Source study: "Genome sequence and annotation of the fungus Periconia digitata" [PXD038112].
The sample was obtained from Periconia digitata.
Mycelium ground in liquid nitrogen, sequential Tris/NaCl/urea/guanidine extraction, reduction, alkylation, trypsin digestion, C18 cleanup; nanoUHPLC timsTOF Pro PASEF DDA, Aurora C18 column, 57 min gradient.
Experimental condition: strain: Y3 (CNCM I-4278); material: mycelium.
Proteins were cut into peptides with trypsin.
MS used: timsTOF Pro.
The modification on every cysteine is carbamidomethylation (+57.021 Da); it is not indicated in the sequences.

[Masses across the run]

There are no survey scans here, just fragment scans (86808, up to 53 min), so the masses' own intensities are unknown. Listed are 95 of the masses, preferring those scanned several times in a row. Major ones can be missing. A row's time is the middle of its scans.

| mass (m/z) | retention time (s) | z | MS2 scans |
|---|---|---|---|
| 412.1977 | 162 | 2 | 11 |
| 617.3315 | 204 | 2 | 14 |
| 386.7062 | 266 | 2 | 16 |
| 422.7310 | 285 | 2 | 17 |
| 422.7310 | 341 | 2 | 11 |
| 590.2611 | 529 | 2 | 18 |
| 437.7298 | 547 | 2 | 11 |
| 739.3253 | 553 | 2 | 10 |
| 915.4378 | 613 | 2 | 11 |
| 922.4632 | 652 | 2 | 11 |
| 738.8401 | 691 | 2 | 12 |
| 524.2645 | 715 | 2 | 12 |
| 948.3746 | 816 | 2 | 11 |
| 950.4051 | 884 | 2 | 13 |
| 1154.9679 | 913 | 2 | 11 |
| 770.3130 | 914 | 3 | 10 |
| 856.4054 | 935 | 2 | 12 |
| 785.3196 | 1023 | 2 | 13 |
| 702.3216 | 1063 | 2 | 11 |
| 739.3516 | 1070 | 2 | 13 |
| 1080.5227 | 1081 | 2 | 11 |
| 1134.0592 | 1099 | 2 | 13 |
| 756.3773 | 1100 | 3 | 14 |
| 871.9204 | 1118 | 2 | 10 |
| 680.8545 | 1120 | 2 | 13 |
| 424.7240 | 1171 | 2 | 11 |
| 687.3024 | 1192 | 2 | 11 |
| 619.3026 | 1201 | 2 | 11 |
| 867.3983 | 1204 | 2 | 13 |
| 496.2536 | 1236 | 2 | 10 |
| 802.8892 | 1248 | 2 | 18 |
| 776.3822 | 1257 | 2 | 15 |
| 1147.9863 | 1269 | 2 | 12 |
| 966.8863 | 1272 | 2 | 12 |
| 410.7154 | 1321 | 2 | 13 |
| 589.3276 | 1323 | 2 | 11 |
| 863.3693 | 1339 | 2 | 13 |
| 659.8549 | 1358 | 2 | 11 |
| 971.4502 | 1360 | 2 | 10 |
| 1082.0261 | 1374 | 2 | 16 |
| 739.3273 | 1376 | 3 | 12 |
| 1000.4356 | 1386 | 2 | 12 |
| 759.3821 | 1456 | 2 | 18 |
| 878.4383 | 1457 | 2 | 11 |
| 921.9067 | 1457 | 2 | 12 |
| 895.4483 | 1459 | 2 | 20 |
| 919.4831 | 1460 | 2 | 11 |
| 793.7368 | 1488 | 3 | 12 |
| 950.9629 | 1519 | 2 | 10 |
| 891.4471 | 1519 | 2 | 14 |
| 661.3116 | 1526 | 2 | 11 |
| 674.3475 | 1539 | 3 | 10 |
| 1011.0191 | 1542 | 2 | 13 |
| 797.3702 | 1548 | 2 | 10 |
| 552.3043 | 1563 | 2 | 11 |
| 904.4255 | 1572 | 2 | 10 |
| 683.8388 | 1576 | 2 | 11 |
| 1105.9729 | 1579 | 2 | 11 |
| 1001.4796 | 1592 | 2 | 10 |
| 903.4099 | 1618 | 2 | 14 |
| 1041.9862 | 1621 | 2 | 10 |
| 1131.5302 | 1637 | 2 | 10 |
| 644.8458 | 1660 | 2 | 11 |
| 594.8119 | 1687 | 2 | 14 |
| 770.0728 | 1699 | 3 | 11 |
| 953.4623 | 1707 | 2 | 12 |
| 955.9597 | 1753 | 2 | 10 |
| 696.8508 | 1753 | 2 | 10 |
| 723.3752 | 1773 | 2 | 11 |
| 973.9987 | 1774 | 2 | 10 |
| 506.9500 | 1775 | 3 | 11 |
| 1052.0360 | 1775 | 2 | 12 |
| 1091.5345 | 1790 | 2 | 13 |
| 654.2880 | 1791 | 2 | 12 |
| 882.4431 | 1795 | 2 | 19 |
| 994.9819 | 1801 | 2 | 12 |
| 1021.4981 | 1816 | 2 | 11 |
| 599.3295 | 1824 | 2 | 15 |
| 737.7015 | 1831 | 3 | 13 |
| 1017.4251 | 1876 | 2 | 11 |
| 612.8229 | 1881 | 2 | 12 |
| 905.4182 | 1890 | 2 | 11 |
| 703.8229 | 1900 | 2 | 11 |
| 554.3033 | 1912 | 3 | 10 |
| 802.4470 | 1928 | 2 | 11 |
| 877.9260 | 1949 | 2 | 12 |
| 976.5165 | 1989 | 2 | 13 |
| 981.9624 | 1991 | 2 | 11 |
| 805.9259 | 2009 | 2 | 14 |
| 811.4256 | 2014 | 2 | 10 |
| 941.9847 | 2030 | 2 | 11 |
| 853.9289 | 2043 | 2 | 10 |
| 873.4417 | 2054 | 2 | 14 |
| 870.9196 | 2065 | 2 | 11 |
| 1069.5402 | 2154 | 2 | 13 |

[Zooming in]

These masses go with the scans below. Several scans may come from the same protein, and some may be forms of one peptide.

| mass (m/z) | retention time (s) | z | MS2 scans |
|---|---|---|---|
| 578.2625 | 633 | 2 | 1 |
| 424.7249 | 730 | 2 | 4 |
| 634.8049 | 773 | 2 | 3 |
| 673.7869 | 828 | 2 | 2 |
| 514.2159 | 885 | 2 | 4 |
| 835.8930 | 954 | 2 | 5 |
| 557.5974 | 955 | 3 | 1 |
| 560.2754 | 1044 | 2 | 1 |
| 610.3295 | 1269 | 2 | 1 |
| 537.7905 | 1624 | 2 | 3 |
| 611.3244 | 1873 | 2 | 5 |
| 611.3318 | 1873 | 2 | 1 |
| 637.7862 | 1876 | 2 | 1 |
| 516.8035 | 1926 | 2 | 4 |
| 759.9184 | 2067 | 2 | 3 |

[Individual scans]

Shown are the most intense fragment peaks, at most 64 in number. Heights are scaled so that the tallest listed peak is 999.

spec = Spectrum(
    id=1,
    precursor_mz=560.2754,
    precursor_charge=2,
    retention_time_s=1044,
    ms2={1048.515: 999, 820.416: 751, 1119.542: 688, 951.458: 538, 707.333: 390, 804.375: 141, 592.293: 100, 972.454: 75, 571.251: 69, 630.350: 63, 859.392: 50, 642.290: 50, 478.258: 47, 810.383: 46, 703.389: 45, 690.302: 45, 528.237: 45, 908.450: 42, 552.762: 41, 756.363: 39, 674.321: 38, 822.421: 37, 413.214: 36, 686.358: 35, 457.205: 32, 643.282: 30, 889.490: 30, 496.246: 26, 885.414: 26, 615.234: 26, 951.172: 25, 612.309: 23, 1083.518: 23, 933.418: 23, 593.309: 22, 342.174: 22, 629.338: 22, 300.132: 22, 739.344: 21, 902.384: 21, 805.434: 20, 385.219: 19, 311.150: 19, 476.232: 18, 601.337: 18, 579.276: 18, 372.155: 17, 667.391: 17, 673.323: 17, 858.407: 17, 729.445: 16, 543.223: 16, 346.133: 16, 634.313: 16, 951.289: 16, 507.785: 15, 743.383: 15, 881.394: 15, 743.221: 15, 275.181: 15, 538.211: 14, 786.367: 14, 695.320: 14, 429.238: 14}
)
Plausible peptides:
1. APMIDNPAYK, 99%
Source protein: Calnexin (PDIGIT_LOCUS5204, A0A9W4U9Y6)
Explained peaks:
m/z 300.132: b3
m/z 413.214: b4
m/z 476.232: y8^2
m/z 478.258: y4
m/z 571.251: internal PMIDN
m/z 642.290: b6
m/z 690.302: y6-17
m/z 707.333: y6
m/z 739.344: b7
m/z 810.383: b8
m/z 820.416: y7
m/z 951.458: y8
m/z 1048.515: y9
m/z 1119.542: p

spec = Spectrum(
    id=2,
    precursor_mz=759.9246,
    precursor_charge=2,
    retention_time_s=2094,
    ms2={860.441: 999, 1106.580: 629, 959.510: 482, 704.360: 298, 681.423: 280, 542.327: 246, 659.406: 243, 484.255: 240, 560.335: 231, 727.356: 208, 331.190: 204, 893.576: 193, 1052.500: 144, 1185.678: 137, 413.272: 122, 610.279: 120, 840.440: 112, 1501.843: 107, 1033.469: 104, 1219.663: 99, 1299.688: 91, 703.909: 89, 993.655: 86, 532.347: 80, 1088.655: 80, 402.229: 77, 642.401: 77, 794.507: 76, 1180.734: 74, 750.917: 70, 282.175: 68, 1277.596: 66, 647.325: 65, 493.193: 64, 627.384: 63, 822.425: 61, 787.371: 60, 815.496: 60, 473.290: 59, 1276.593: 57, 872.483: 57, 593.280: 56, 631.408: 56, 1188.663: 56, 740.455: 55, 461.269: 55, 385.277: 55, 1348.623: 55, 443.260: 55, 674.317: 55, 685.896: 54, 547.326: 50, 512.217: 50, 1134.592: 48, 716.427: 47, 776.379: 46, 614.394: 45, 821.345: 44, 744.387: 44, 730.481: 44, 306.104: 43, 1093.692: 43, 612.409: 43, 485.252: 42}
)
Plausible peptides:
1. VSLLFVVGGSSAAPSK, 98%
Source protein: Calnexin (PDIGIT_LOCUS5204, A0A9W4U9Y6)
Explained peaks:
m/z 282.175: b3-18
m/z 331.190: y3
m/z 385.277: a4
m/z 402.229: y4
m/z 413.272: b4
m/z 461.269: internal SLLF
m/z 532.347: a5
m/z 542.327: b5-18
m/z 560.335: b5
m/z 647.325: y7
m/z 659.406: b6
m/z 704.360: y8
m/z 740.455: b7-18
m/z 750.917: p-18^2
m/z 815.496: b8
m/z 860.441: y10
m/z 959.510: y11
m/z 1106.580: y12
m/z 1188.663: b13
m/z 1219.663: y13

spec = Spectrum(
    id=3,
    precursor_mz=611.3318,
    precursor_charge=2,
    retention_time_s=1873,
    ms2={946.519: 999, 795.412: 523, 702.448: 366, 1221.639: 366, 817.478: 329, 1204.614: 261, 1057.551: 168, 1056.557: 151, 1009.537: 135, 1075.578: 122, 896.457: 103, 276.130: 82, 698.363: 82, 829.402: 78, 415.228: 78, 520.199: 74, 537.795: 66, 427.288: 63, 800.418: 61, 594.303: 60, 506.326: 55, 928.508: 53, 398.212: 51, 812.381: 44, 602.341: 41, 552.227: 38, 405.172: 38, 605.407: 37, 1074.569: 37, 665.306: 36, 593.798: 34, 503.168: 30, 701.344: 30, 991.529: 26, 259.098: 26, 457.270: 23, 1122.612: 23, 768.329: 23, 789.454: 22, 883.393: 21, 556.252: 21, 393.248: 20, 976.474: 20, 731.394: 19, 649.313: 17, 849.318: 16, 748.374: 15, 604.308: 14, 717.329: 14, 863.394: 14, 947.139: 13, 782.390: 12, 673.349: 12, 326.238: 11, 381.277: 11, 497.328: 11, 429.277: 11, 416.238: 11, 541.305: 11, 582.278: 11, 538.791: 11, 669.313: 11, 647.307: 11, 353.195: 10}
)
Plausible peptides:
1. FQEDPVLFVK, 90%
Source protein: Calnexin (PDIGIT_LOCUS5204, A0A9W4U9Y6)
Explained peaks:
m/z 276.130: b2
m/z 393.248: y3
m/z 405.172: b3
m/z 503.168: b4-17
m/z 506.326: y4
m/z 520.199: b4
m/z 537.795: y9^2
m/z 605.407: y5
m/z 702.448: y6
m/z 812.381: b7-17
m/z 817.478: y7
m/z 829.402: b7
m/z 928.508: y8-18
m/z 946.519: y8
m/z 976.474: b8
m/z 1056.557: y9-18
m/z 1057.551: b9-18
m/z 1074.569: y9
m/z 1221.639: p

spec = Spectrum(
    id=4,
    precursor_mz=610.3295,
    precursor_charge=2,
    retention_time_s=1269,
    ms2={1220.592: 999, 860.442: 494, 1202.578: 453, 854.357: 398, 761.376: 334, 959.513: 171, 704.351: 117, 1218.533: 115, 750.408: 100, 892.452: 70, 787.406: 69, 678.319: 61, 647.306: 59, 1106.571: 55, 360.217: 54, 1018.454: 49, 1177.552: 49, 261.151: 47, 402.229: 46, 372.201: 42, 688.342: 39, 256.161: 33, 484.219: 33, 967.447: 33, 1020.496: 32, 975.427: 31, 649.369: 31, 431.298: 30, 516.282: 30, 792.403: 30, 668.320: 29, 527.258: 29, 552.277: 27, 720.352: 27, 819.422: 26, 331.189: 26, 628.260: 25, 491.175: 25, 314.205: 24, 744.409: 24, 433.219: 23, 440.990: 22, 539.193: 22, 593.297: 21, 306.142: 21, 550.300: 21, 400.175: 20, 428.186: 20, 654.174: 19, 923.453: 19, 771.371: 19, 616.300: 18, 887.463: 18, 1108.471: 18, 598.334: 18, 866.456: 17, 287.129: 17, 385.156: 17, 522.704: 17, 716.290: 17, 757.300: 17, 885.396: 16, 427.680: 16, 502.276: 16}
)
Against scan 2, the neutral mass is about 299.19 Da lighter. Shared peaks include scan 2's y3, y4, y8, y10, y11 and y12.
Plausible peptides:
1. LFVVGGSSAAPSK, 99%
Source protein: Calnexin (PDIGIT_LOCUS5204, A0A9W4U9Y6)
Explained peaks:
m/z 331.189: y3
m/z 402.229: y4
m/z 704.351: y8
m/z 761.376: y9
m/z 860.442: y10
m/z 959.513: y11
m/z 1106.571: y12

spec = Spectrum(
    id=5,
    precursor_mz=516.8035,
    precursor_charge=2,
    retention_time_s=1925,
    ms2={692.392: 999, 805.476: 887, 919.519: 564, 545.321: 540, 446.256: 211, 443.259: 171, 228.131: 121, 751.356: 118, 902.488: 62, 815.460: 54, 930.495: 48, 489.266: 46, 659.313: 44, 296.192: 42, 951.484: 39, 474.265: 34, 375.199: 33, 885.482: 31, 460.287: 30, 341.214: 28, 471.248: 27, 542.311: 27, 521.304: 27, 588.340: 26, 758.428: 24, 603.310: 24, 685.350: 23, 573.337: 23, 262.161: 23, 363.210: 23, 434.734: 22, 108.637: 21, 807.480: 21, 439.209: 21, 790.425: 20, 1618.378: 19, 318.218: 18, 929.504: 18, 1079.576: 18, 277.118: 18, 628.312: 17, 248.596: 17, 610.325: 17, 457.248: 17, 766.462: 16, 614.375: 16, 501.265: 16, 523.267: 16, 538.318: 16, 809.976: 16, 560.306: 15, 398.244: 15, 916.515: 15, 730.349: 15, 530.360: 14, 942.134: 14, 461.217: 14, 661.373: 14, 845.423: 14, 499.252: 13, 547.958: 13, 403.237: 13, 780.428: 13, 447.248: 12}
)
Plausible peptides:
1. LNLFVEVAK, 99%
Source protein: Calnexin (PDIGIT_LOCUS5204, A0A9W4U9Y6)
Explained peaks:
m/z 228.131: b2
m/z 341.214: b3
m/z 375.199: internal NLF
m/z 403.237: y7^2
m/z 446.256: y4
m/z 471.248: b4-17
m/z 474.265: internal NLFV
m/z 489.266: internal LFVE
m/z 545.321: y5
m/z 692.392: y6
m/z 805.476: y7
m/z 815.460: b7
m/z 902.488: y8-17
m/z 919.519: y8

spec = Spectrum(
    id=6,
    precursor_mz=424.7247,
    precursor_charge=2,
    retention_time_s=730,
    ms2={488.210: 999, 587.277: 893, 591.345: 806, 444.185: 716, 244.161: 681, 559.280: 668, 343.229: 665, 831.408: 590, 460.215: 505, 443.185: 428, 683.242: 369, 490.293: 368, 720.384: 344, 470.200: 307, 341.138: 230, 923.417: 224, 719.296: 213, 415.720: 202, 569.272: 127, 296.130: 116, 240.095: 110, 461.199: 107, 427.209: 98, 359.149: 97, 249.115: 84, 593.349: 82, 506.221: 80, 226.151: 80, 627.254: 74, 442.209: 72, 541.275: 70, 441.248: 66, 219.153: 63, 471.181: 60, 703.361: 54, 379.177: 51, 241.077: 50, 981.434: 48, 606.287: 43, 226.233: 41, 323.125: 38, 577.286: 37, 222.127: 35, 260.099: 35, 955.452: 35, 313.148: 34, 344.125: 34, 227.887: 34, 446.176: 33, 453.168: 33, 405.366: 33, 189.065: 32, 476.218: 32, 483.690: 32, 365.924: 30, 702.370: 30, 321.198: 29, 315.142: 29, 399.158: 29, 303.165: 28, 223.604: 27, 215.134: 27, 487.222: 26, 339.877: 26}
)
Plausible peptides:
1. QETFVPK, 99%
Source protein: Calnexin (PDIGIT_LOCUS5204, A0A9W4U9Y6)
Explained peaks:
m/z 226.151: y2-18
m/z 240.095: b2-18
m/z 241.077: b2-17
m/z 244.161: y2
m/z 341.138: b3-18
m/z 343.229: y3
m/z 359.149: b3
m/z 415.720: p-18^2
m/z 488.210: b4-18
m/z 490.293: y4
m/z 506.221: b4
m/z 587.277: b5-18
m/z 591.345: y5
m/z 702.370: y6-18
m/z 703.361: y6-17
m/z 720.384: y6

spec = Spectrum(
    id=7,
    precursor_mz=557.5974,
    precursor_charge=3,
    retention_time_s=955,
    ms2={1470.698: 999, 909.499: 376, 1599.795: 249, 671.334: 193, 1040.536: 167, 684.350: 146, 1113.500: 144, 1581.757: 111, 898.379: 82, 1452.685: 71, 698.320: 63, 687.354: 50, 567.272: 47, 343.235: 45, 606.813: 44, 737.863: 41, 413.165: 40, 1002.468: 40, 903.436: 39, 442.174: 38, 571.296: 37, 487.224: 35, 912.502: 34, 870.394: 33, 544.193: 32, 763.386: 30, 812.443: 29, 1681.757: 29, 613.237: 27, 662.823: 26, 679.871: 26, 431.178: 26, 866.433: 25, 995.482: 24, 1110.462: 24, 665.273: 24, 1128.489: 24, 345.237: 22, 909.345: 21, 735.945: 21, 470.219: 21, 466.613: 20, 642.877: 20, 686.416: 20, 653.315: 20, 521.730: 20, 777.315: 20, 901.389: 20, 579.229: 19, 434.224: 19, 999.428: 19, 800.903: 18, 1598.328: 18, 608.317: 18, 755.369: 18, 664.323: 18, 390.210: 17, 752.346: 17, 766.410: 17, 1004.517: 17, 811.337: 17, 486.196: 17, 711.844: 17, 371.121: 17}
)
Plausible peptides:
1. AEEEATMPKPEDPVK, 99%
Source protein: Calnexin (PDIGIT_LOCUS5204, A0A9W4U9Y6)
Explained peaks:
m/z 343.235: y3
m/z 470.219: internal KPED
m/z 567.272: internal PKPED
m/z 571.296: y10^2
m/z 606.813: y11^2
m/z 613.237: b6-18
m/z 662.823: y12-17^2
m/z 664.323: internal PKPEDP
m/z 671.334: y12^2
m/z 684.350: y6
m/z 812.443: y7
m/z 909.499: y8
m/z 1040.536: y9
m/z 1452.685: y13-18
m/z 1470.698: y13

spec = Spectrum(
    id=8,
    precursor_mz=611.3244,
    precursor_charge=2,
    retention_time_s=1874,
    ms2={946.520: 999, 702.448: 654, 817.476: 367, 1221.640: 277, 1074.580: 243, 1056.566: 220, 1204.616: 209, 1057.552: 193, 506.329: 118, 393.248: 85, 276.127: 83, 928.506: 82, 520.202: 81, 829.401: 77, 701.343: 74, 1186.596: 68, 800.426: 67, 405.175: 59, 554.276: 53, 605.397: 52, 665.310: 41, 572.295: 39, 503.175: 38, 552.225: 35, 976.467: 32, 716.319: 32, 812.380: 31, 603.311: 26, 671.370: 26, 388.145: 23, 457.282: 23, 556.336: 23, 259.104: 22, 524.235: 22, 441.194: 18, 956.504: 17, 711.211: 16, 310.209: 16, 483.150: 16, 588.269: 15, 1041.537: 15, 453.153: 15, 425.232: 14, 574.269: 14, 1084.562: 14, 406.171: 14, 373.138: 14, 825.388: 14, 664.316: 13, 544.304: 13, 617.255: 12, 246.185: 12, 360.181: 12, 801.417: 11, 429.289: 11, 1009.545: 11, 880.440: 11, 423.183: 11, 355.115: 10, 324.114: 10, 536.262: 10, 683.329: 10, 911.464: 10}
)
Same precursor as scan 3 and at about the same time. Shared peaks include scan 3's b8, y3, y4, y5, y6, y7, y8 and y9.
Plausible peptides:
1. FQEDPVLFVK, 99%
Source protein: Calnexin (PDIGIT_LOCUS5204, A0A9W4U9Y6)
Explained peaks:
m/z 246.185: y2
m/z 259.104: b2-17
m/z 310.209: internal PVL
m/z 388.145: b3-17
m/z 393.248: y3
m/z 405.175: b3
m/z 441.194: internal EDPV
m/z 503.175: b4-17
m/z 506.329: y4
m/z 520.202: b4
m/z 605.397: y5
m/z 617.255: b5
m/z 702.448: y6
m/z 716.319: b6
m/z 812.380: b7-17
m/z 817.476: y7
m/z 829.401: b7
m/z 928.506: y8-18
m/z 946.520: y8
m/z 976.467: b8
m/z 1056.566: y9-18
m/z 1057.552: y9-17
m/z 1074.580: y9
m/z 1221.640: p

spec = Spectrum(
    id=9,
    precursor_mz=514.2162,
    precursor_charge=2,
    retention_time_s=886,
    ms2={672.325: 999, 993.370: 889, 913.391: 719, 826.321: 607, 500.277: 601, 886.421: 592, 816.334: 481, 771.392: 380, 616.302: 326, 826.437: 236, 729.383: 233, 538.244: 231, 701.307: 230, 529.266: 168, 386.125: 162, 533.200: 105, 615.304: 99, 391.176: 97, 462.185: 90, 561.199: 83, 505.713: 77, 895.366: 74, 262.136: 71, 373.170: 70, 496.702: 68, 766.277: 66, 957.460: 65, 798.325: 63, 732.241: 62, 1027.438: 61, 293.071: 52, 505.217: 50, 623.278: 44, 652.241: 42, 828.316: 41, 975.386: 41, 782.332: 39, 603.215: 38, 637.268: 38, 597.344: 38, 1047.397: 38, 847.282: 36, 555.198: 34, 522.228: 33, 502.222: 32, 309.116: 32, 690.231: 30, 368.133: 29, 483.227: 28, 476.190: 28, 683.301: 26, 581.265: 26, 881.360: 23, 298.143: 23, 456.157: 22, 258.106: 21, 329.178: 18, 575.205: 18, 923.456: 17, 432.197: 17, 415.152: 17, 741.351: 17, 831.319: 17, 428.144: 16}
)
Plausible peptides:
1. NPDYFEDK, 99%
Source protein: Calnexin (PDIGIT_LOCUS5204, A0A9W4U9Y6)
Explained peaks:
m/z 262.136: y2
m/z 309.116: b3-18
m/z 373.170: y3-18
m/z 391.176: y3
m/z 505.217: p-18^2
m/z 505.713: p-17^2
m/z 538.244: y4
m/z 637.268: b5
m/z 683.301: y5-18
m/z 701.307: y5
m/z 798.325: y6-18
m/z 816.334: y6
m/z 895.366: y7-18
m/z 913.391: y7

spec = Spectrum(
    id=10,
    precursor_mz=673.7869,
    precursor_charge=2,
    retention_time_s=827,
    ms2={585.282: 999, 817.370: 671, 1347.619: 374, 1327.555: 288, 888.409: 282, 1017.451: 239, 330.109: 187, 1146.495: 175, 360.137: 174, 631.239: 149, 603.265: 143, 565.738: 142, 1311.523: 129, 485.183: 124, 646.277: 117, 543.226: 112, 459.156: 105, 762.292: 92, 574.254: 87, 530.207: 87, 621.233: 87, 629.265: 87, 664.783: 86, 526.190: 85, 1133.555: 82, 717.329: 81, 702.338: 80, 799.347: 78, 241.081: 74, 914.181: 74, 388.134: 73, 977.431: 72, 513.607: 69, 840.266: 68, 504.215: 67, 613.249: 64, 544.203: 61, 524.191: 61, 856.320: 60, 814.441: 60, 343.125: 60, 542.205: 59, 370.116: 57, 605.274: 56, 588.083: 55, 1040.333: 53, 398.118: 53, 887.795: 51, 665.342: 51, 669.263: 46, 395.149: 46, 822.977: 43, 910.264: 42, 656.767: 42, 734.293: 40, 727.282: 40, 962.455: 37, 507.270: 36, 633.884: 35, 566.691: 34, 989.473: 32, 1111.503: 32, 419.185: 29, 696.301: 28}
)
Against scan 7, the neutral mass is about 324.21 Da lighter. Shifted by that mass: that scan's y6 to 360.137 (y3 here), y8 to 585.282 (y5 here), y13 to 1146.495 (y10 here).
Plausible peptides:
1. AEEEATMPKPED, 99%
Source protein: Calnexin (PDIGIT_LOCUS5204, A0A9W4U9Y6)
Explained peaks:
m/z 360.137: y3
m/z 388.134: internal EEE
m/z 530.207: b5
m/z 585.282: y5
m/z 613.249: b6-18
m/z 629.265: y11-18^2
m/z 664.783: p-18^2
m/z 734.293: a7
m/z 762.292: b7
m/z 817.370: y7
m/z 888.409: y8
m/z 1017.451: y9
m/z 1146.495: y10

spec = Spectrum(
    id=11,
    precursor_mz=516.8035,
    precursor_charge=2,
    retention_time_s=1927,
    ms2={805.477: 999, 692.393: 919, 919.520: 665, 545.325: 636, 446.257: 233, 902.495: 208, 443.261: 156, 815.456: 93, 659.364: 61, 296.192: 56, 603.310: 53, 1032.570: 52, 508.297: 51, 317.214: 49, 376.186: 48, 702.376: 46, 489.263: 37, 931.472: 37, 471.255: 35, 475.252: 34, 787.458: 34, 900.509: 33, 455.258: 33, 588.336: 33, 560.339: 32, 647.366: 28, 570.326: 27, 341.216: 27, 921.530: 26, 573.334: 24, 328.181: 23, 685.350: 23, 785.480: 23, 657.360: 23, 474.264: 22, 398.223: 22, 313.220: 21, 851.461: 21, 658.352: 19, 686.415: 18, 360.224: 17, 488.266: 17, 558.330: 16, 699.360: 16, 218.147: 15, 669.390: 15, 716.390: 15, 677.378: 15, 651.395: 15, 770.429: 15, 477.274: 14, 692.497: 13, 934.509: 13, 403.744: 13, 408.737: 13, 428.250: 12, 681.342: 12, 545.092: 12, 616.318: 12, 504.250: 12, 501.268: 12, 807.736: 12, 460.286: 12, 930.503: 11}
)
Same precursor as scan 5 and at about the same time. The peaks in common include scan 5's b3, b7, y4, y5, y6, y7 and y8.
Plausible peptides:
1. LNLFVEVAK, 99%
Source protein: Calnexin (PDIGIT_LOCUS5204, A0A9W4U9Y6)
Explained peaks:
m/z 218.147: y2
m/z 313.220: a3
m/z 317.214: y3
m/z 328.181: internal VEV
m/z 341.216: b3
m/z 360.224: internal LFV
m/z 376.186: internal FVE
m/z 428.250: y4-18
m/z 446.257: y4
m/z 471.255: b4-17
m/z 474.264: internal NLFV
m/z 475.252: internal FVEV
m/z 489.263: internal LFVE
m/z 508.297: p-17^2
m/z 545.325: y5
m/z 570.326: b5-17
m/z 692.393: y6
m/z 699.360: b6-17
m/z 716.390: b6
m/z 787.458: y7-18
m/z 805.477: y7
m/z 815.456: b7
m/z 902.495: y8-17
m/z 919.520: y8

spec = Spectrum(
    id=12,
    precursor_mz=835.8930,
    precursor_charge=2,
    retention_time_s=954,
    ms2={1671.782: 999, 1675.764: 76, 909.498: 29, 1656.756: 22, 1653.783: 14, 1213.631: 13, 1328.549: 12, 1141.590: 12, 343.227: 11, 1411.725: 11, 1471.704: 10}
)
Plausible peptides:
1. AEEEATMPKPEDPVK, 60%
Source protein: Calnexin (PDIGIT_LOCUS5204, A0A9W4U9Y6), if the peptide is right
Explained peaks:
m/z 909.498: y8
m/z 1141.590: y10
m/z 1328.549: b12

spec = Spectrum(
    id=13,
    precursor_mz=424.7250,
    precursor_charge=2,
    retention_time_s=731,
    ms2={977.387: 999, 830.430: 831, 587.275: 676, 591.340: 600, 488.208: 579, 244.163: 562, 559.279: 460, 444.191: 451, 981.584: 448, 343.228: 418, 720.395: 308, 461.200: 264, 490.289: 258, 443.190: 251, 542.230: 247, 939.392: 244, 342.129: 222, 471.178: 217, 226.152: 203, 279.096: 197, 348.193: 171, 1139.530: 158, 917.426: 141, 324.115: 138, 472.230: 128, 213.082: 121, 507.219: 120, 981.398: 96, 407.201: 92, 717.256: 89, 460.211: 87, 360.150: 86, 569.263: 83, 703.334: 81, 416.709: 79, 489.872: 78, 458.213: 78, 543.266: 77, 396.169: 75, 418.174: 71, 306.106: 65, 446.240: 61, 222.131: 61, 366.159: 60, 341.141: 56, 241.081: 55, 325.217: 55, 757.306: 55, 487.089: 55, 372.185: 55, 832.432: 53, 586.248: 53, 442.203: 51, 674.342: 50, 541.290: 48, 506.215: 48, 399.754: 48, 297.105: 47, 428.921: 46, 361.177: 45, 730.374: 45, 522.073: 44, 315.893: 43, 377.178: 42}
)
The same precursor as scan 6 and at about the same time. Shared peaks include that scan's b4, y2, y3, y4 and y5.
Plausible peptides:
1. QETFVPK, 90%
Source protein: Calnexin (PDIGIT_LOCUS5204, A0A9W4U9Y6)
Explained peaks:
m/z 226.152: y2-18
m/z 241.081: b2-17
m/z 244.163: y2
m/z 325.217: y3-18
m/z 341.141: b3-18
m/z 342.129: b3-17
m/z 343.228: y3
m/z 488.208: b4-18
m/z 490.289: y4
m/z 506.215: b4
m/z 587.275: b5-18
m/z 591.340: y5

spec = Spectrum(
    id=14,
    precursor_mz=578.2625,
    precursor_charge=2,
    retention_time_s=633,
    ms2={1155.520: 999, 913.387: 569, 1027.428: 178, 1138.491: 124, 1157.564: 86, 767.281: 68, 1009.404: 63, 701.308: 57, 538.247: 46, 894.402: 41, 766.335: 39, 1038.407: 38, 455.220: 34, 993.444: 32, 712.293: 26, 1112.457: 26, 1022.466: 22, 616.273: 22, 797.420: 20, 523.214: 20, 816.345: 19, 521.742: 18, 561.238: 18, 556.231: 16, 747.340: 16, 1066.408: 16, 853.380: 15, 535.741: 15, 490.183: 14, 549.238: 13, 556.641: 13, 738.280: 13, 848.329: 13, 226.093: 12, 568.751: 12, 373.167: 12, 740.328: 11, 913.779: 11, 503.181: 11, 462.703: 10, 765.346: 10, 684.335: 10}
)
Against scan 9, the neutral mass is about 128.09 Da heavier. The peaks in common include that scan's y4, y5, y6 and y7. Shifted by that mass: that scan's b5 to 765.346 (b6 here).
Plausible peptides:
1. KNPDYFEDK, 99%
Source protein: Calnexin (PDIGIT_LOCUS5204, A0A9W4U9Y6)
Explained peaks:
m/z 373.167: y3-18
m/z 455.220: b4
m/z 523.214: internal PDYF
m/z 538.247: y4
m/z 701.308: y5
m/z 747.340: b6-18
m/z 765.346: b6
m/z 767.281: internal PDYFED
m/z 816.345: y6
m/z 894.402: b7
m/z 913.387: y7
m/z 1027.428: y8
m/z 1155.520: p

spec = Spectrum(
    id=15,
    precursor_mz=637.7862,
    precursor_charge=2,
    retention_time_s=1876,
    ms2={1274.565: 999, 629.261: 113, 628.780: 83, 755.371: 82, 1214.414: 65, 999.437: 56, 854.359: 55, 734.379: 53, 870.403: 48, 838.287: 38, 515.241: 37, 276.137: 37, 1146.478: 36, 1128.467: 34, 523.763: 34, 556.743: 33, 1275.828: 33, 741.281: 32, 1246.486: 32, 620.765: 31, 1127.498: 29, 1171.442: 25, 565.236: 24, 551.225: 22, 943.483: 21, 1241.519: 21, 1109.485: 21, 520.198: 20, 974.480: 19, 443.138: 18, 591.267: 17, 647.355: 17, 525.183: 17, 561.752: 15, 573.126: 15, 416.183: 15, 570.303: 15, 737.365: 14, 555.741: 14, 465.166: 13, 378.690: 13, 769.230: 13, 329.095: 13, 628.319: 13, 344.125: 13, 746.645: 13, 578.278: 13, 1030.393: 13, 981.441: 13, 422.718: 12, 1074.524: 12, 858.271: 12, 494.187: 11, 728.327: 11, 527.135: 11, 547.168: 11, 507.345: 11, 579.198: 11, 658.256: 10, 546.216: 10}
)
Compared with scan 3, the neutral mass is about 52.91 Da heavier. Recurring here: scan 3's b2. Moved by the same mass: scan 3's y7 to 870.403, y8 to 999.437, y9 to 1127.498.
Plausible peptides:
1. FQEDPVLFVK and an iron(III) ion in place of three protons (+52.911 Da), position not fixed by the fragments, 70%
Source protein: Calnexin (PDIGIT_LOCUS5204, A0A9W4U9Y6), if the peptide is right
Explained peaks:
m/z 276.137: b2
m/z 555.741: y9-17^2
m/z 573.126: b4
m/z 628.780: p-18^2
m/z 629.261: p-17^2
m/z 769.230: b6
m/z 870.403: y7
m/z 981.441: y8-18
m/z 999.437: y8
m/z 1109.485: y9-18
m/z 1127.498: y9
m/z 1128.467: b9

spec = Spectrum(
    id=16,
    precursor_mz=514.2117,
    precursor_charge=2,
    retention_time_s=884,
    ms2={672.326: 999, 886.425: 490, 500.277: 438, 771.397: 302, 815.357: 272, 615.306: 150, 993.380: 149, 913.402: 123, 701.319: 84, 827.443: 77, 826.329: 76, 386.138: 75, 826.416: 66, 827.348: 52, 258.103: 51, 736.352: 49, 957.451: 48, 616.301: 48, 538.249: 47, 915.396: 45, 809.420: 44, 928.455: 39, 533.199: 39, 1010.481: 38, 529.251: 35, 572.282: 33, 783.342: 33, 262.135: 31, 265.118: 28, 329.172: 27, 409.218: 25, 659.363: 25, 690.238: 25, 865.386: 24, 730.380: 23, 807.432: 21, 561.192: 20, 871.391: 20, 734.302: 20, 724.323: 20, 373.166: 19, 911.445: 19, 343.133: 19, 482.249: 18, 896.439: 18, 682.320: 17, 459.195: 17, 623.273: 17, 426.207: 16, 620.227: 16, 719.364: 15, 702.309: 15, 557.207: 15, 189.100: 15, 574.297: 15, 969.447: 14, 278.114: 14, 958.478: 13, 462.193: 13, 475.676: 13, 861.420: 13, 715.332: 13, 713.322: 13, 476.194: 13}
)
The same precursor as scan 9 and at about the same time. The peaks in common include that scan's y2, y4, y5 and y7.
Plausible peptides:
1. NPDYFEDK, 90%
Source protein: Calnexin (PDIGIT_LOCUS5204, A0A9W4U9Y6)
Explained peaks:
m/z 262.135: y2
m/z 373.166: y3-18
m/z 538.249: y4
m/z 620.227: b5-17
m/z 701.319: y5
m/z 913.402: y7

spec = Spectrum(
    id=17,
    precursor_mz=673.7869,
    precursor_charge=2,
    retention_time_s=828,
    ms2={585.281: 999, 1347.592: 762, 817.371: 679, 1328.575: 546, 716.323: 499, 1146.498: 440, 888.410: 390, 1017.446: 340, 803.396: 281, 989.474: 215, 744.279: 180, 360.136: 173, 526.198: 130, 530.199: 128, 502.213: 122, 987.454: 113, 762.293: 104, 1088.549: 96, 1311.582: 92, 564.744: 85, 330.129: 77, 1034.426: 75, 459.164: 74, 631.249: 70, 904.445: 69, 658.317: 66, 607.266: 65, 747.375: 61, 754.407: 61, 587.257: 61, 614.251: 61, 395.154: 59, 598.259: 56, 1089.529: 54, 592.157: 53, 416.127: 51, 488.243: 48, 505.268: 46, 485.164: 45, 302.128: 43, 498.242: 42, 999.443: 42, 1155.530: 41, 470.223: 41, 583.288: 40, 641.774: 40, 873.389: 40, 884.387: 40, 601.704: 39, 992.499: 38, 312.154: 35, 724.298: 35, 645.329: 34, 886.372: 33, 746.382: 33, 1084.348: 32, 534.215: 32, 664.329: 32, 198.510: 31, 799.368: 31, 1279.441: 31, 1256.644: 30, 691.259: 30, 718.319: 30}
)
The same precursor as scan 10 and at about the same time. Recurring here: that scan's b5, b7, y3, y5, y7, y8, y9 and y10.
Plausible peptides:
1. AEEEATMPKPED, 99%
Source protein: Calnexin (PDIGIT_LOCUS5204, A0A9W4U9Y6)
Explained peaks:
m/z 302.128: a3
m/z 330.129: b3
m/z 360.136: y3
m/z 459.164: b4
m/z 470.223: y4-18
m/z 488.243: y4
m/z 502.213: a5
m/z 530.199: b5
m/z 564.744: y10-18^2
m/z 585.281: y5
m/z 598.259: b11-18^2
m/z 607.266: b11^2
m/z 631.249: b6
m/z 716.323: y6
m/z 744.279: b7-18
m/z 762.293: b7
m/z 799.368: y7-18
m/z 817.371: y7
m/z 888.410: y8
m/z 987.454: b9
m/z 999.443: y9-18
m/z 1017.446: y9
m/z 1146.498: y10

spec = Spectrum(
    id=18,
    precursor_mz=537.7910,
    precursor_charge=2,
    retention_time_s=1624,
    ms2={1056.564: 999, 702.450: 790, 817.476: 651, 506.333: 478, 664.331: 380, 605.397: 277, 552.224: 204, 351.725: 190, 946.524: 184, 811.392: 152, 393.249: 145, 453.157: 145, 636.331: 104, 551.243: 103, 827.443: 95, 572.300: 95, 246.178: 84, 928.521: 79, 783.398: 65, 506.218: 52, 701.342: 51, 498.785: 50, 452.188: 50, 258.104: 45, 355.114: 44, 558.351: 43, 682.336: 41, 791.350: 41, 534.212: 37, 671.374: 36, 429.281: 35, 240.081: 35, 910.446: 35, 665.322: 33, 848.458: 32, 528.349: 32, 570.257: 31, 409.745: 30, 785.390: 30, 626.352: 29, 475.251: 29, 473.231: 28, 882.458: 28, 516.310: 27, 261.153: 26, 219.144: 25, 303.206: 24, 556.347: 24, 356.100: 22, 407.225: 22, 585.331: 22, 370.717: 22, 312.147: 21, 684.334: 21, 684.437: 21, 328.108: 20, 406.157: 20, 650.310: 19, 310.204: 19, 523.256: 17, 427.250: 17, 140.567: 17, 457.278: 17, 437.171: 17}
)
Compared with scan 8, this peptide measures about 147.07 Da lighter. The peaks in common include that scan's y2, y3, y4, y5, y6, y7 and y8. Moved by the same mass: that scan's b3 to 258.104 (b2 here), b7 to 682.336 (b6 here).
Plausible peptides:
1. QEDPVLFVK, 99%
Source protein: Calnexin (PDIGIT_LOCUS5204, A0A9W4U9Y6)
Explained peaks:
m/z 246.178: y2
m/z 258.104: b2
m/z 303.206: y5^2
m/z 351.725: y6^2
m/z 356.100: b3-17
m/z 393.249: y3
m/z 453.157: b4-17
m/z 457.278: internal PVLF
m/z 506.333: y4
m/z 551.243: b5-18
m/z 552.224: b5-17
m/z 556.347: internal PVLFV
m/z 605.397: y5
m/z 664.331: b6-18
m/z 665.322: b6-17
m/z 682.336: b6
m/z 702.450: y6
m/z 811.392: b7-18
m/z 817.476: y7
m/z 910.446: b8-18
m/z 928.521: y8-18
m/z 946.524: y8

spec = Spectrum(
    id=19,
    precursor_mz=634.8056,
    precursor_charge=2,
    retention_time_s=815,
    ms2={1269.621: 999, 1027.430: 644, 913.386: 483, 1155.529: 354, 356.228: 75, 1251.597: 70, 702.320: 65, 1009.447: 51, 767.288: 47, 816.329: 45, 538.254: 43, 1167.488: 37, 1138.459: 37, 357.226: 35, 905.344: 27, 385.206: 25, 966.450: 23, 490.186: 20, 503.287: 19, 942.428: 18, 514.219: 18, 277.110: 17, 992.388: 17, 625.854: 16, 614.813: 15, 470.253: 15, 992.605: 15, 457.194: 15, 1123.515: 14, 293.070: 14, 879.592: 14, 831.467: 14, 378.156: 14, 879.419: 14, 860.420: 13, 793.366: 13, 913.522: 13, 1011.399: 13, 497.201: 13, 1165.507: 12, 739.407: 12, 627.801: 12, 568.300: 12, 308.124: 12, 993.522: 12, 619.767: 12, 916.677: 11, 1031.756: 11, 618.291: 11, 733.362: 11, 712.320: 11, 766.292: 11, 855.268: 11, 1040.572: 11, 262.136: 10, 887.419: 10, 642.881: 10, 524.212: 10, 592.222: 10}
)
Against scan 14, this peptide measures about 113.09 Da heavier. The peaks in common include scan 14's y4, y6, y7 and y8. Moved by the same mass: scan 14's b4 to 568.300 (b5 here).
Plausible peptides:
1. IKNPDYFEDK, 99%
Source protein: Calnexin (PDIGIT_LOCUS5204, A0A9W4U9Y6)
Explained peaks:
m/z 262.136: y2
m/z 356.228: b3
m/z 457.194: y7^2
m/z 490.186: internal NPDY
m/z 514.219: y8^2
m/z 538.254: y4
m/z 568.300: b5
m/z 767.288: internal PDYFED
m/z 816.329: y6
m/z 860.420: b7-18
m/z 913.386: y7
m/z 1027.430: y8
m/z 1155.529: y9

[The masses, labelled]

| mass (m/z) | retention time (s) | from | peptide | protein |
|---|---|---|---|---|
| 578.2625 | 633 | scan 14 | KNPDYFEDK | Calnexin (A0A9W4U9Y6) |
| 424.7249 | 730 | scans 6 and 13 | QETFVPK | Calnexin (A0A9W4U9Y6) |
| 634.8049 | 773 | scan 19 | IKNPDYFEDK | Calnexin (A0A9W4U9Y6) |
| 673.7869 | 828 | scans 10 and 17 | AEEEATMPKPED | Calnexin (A0A9W4U9Y6) |
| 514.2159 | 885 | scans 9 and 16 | NPDYFEDK | Calnexin (A0A9W4U9Y6) |
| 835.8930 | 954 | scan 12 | AEEEATMPKPEDPVK (uncertain) | Calnexin (A0A9W4U9Y6), if the peptide is right |
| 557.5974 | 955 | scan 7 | AEEEATMPKPEDPVK | Calnexin (A0A9W4U9Y6) |
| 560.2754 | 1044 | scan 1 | APMIDNPAYK | Calnexin (A0A9W4U9Y6) |
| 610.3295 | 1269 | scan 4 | LFVVGGSSAAPSK | Calnexin (A0A9W4U9Y6) |
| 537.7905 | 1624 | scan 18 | QEDPVLFVK | Calnexin (A0A9W4U9Y6) |
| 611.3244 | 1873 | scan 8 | FQEDPVLFVK | Calnexin (A0A9W4U9Y6) |
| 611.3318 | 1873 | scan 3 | FQEDPVLFVK | Calnexin (A0A9W4U9Y6) |
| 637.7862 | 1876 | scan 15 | FQEDPVLFVK + an iron(III) ion in place of three protons (+52.911 Da) (site open) (uncertain) | Calnexin (A0A9W4U9Y6), if the peptide is right |
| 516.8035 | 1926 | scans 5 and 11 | LNLFVEVAK | Calnexin (A0A9W4U9Y6) |
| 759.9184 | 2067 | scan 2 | VSLLFVVGGSSAAPSK | Calnexin (A0A9W4U9Y6) |

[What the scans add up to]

- Scans 1, 2, 3, 4, 5, 6, 7, 8, 9, 10, 11, 13, 14, 16, 17, 18 and 19: 12 peptides of Calnexin (PDIGIT_LOCUS5204, A0A9W4U9Y6). These scans cover residues 361-370, 378-387, 428-434, 440-454, 461-470, 473-481 and 507-522 of its 568 residues. Scans 12 and 15 may belong here too.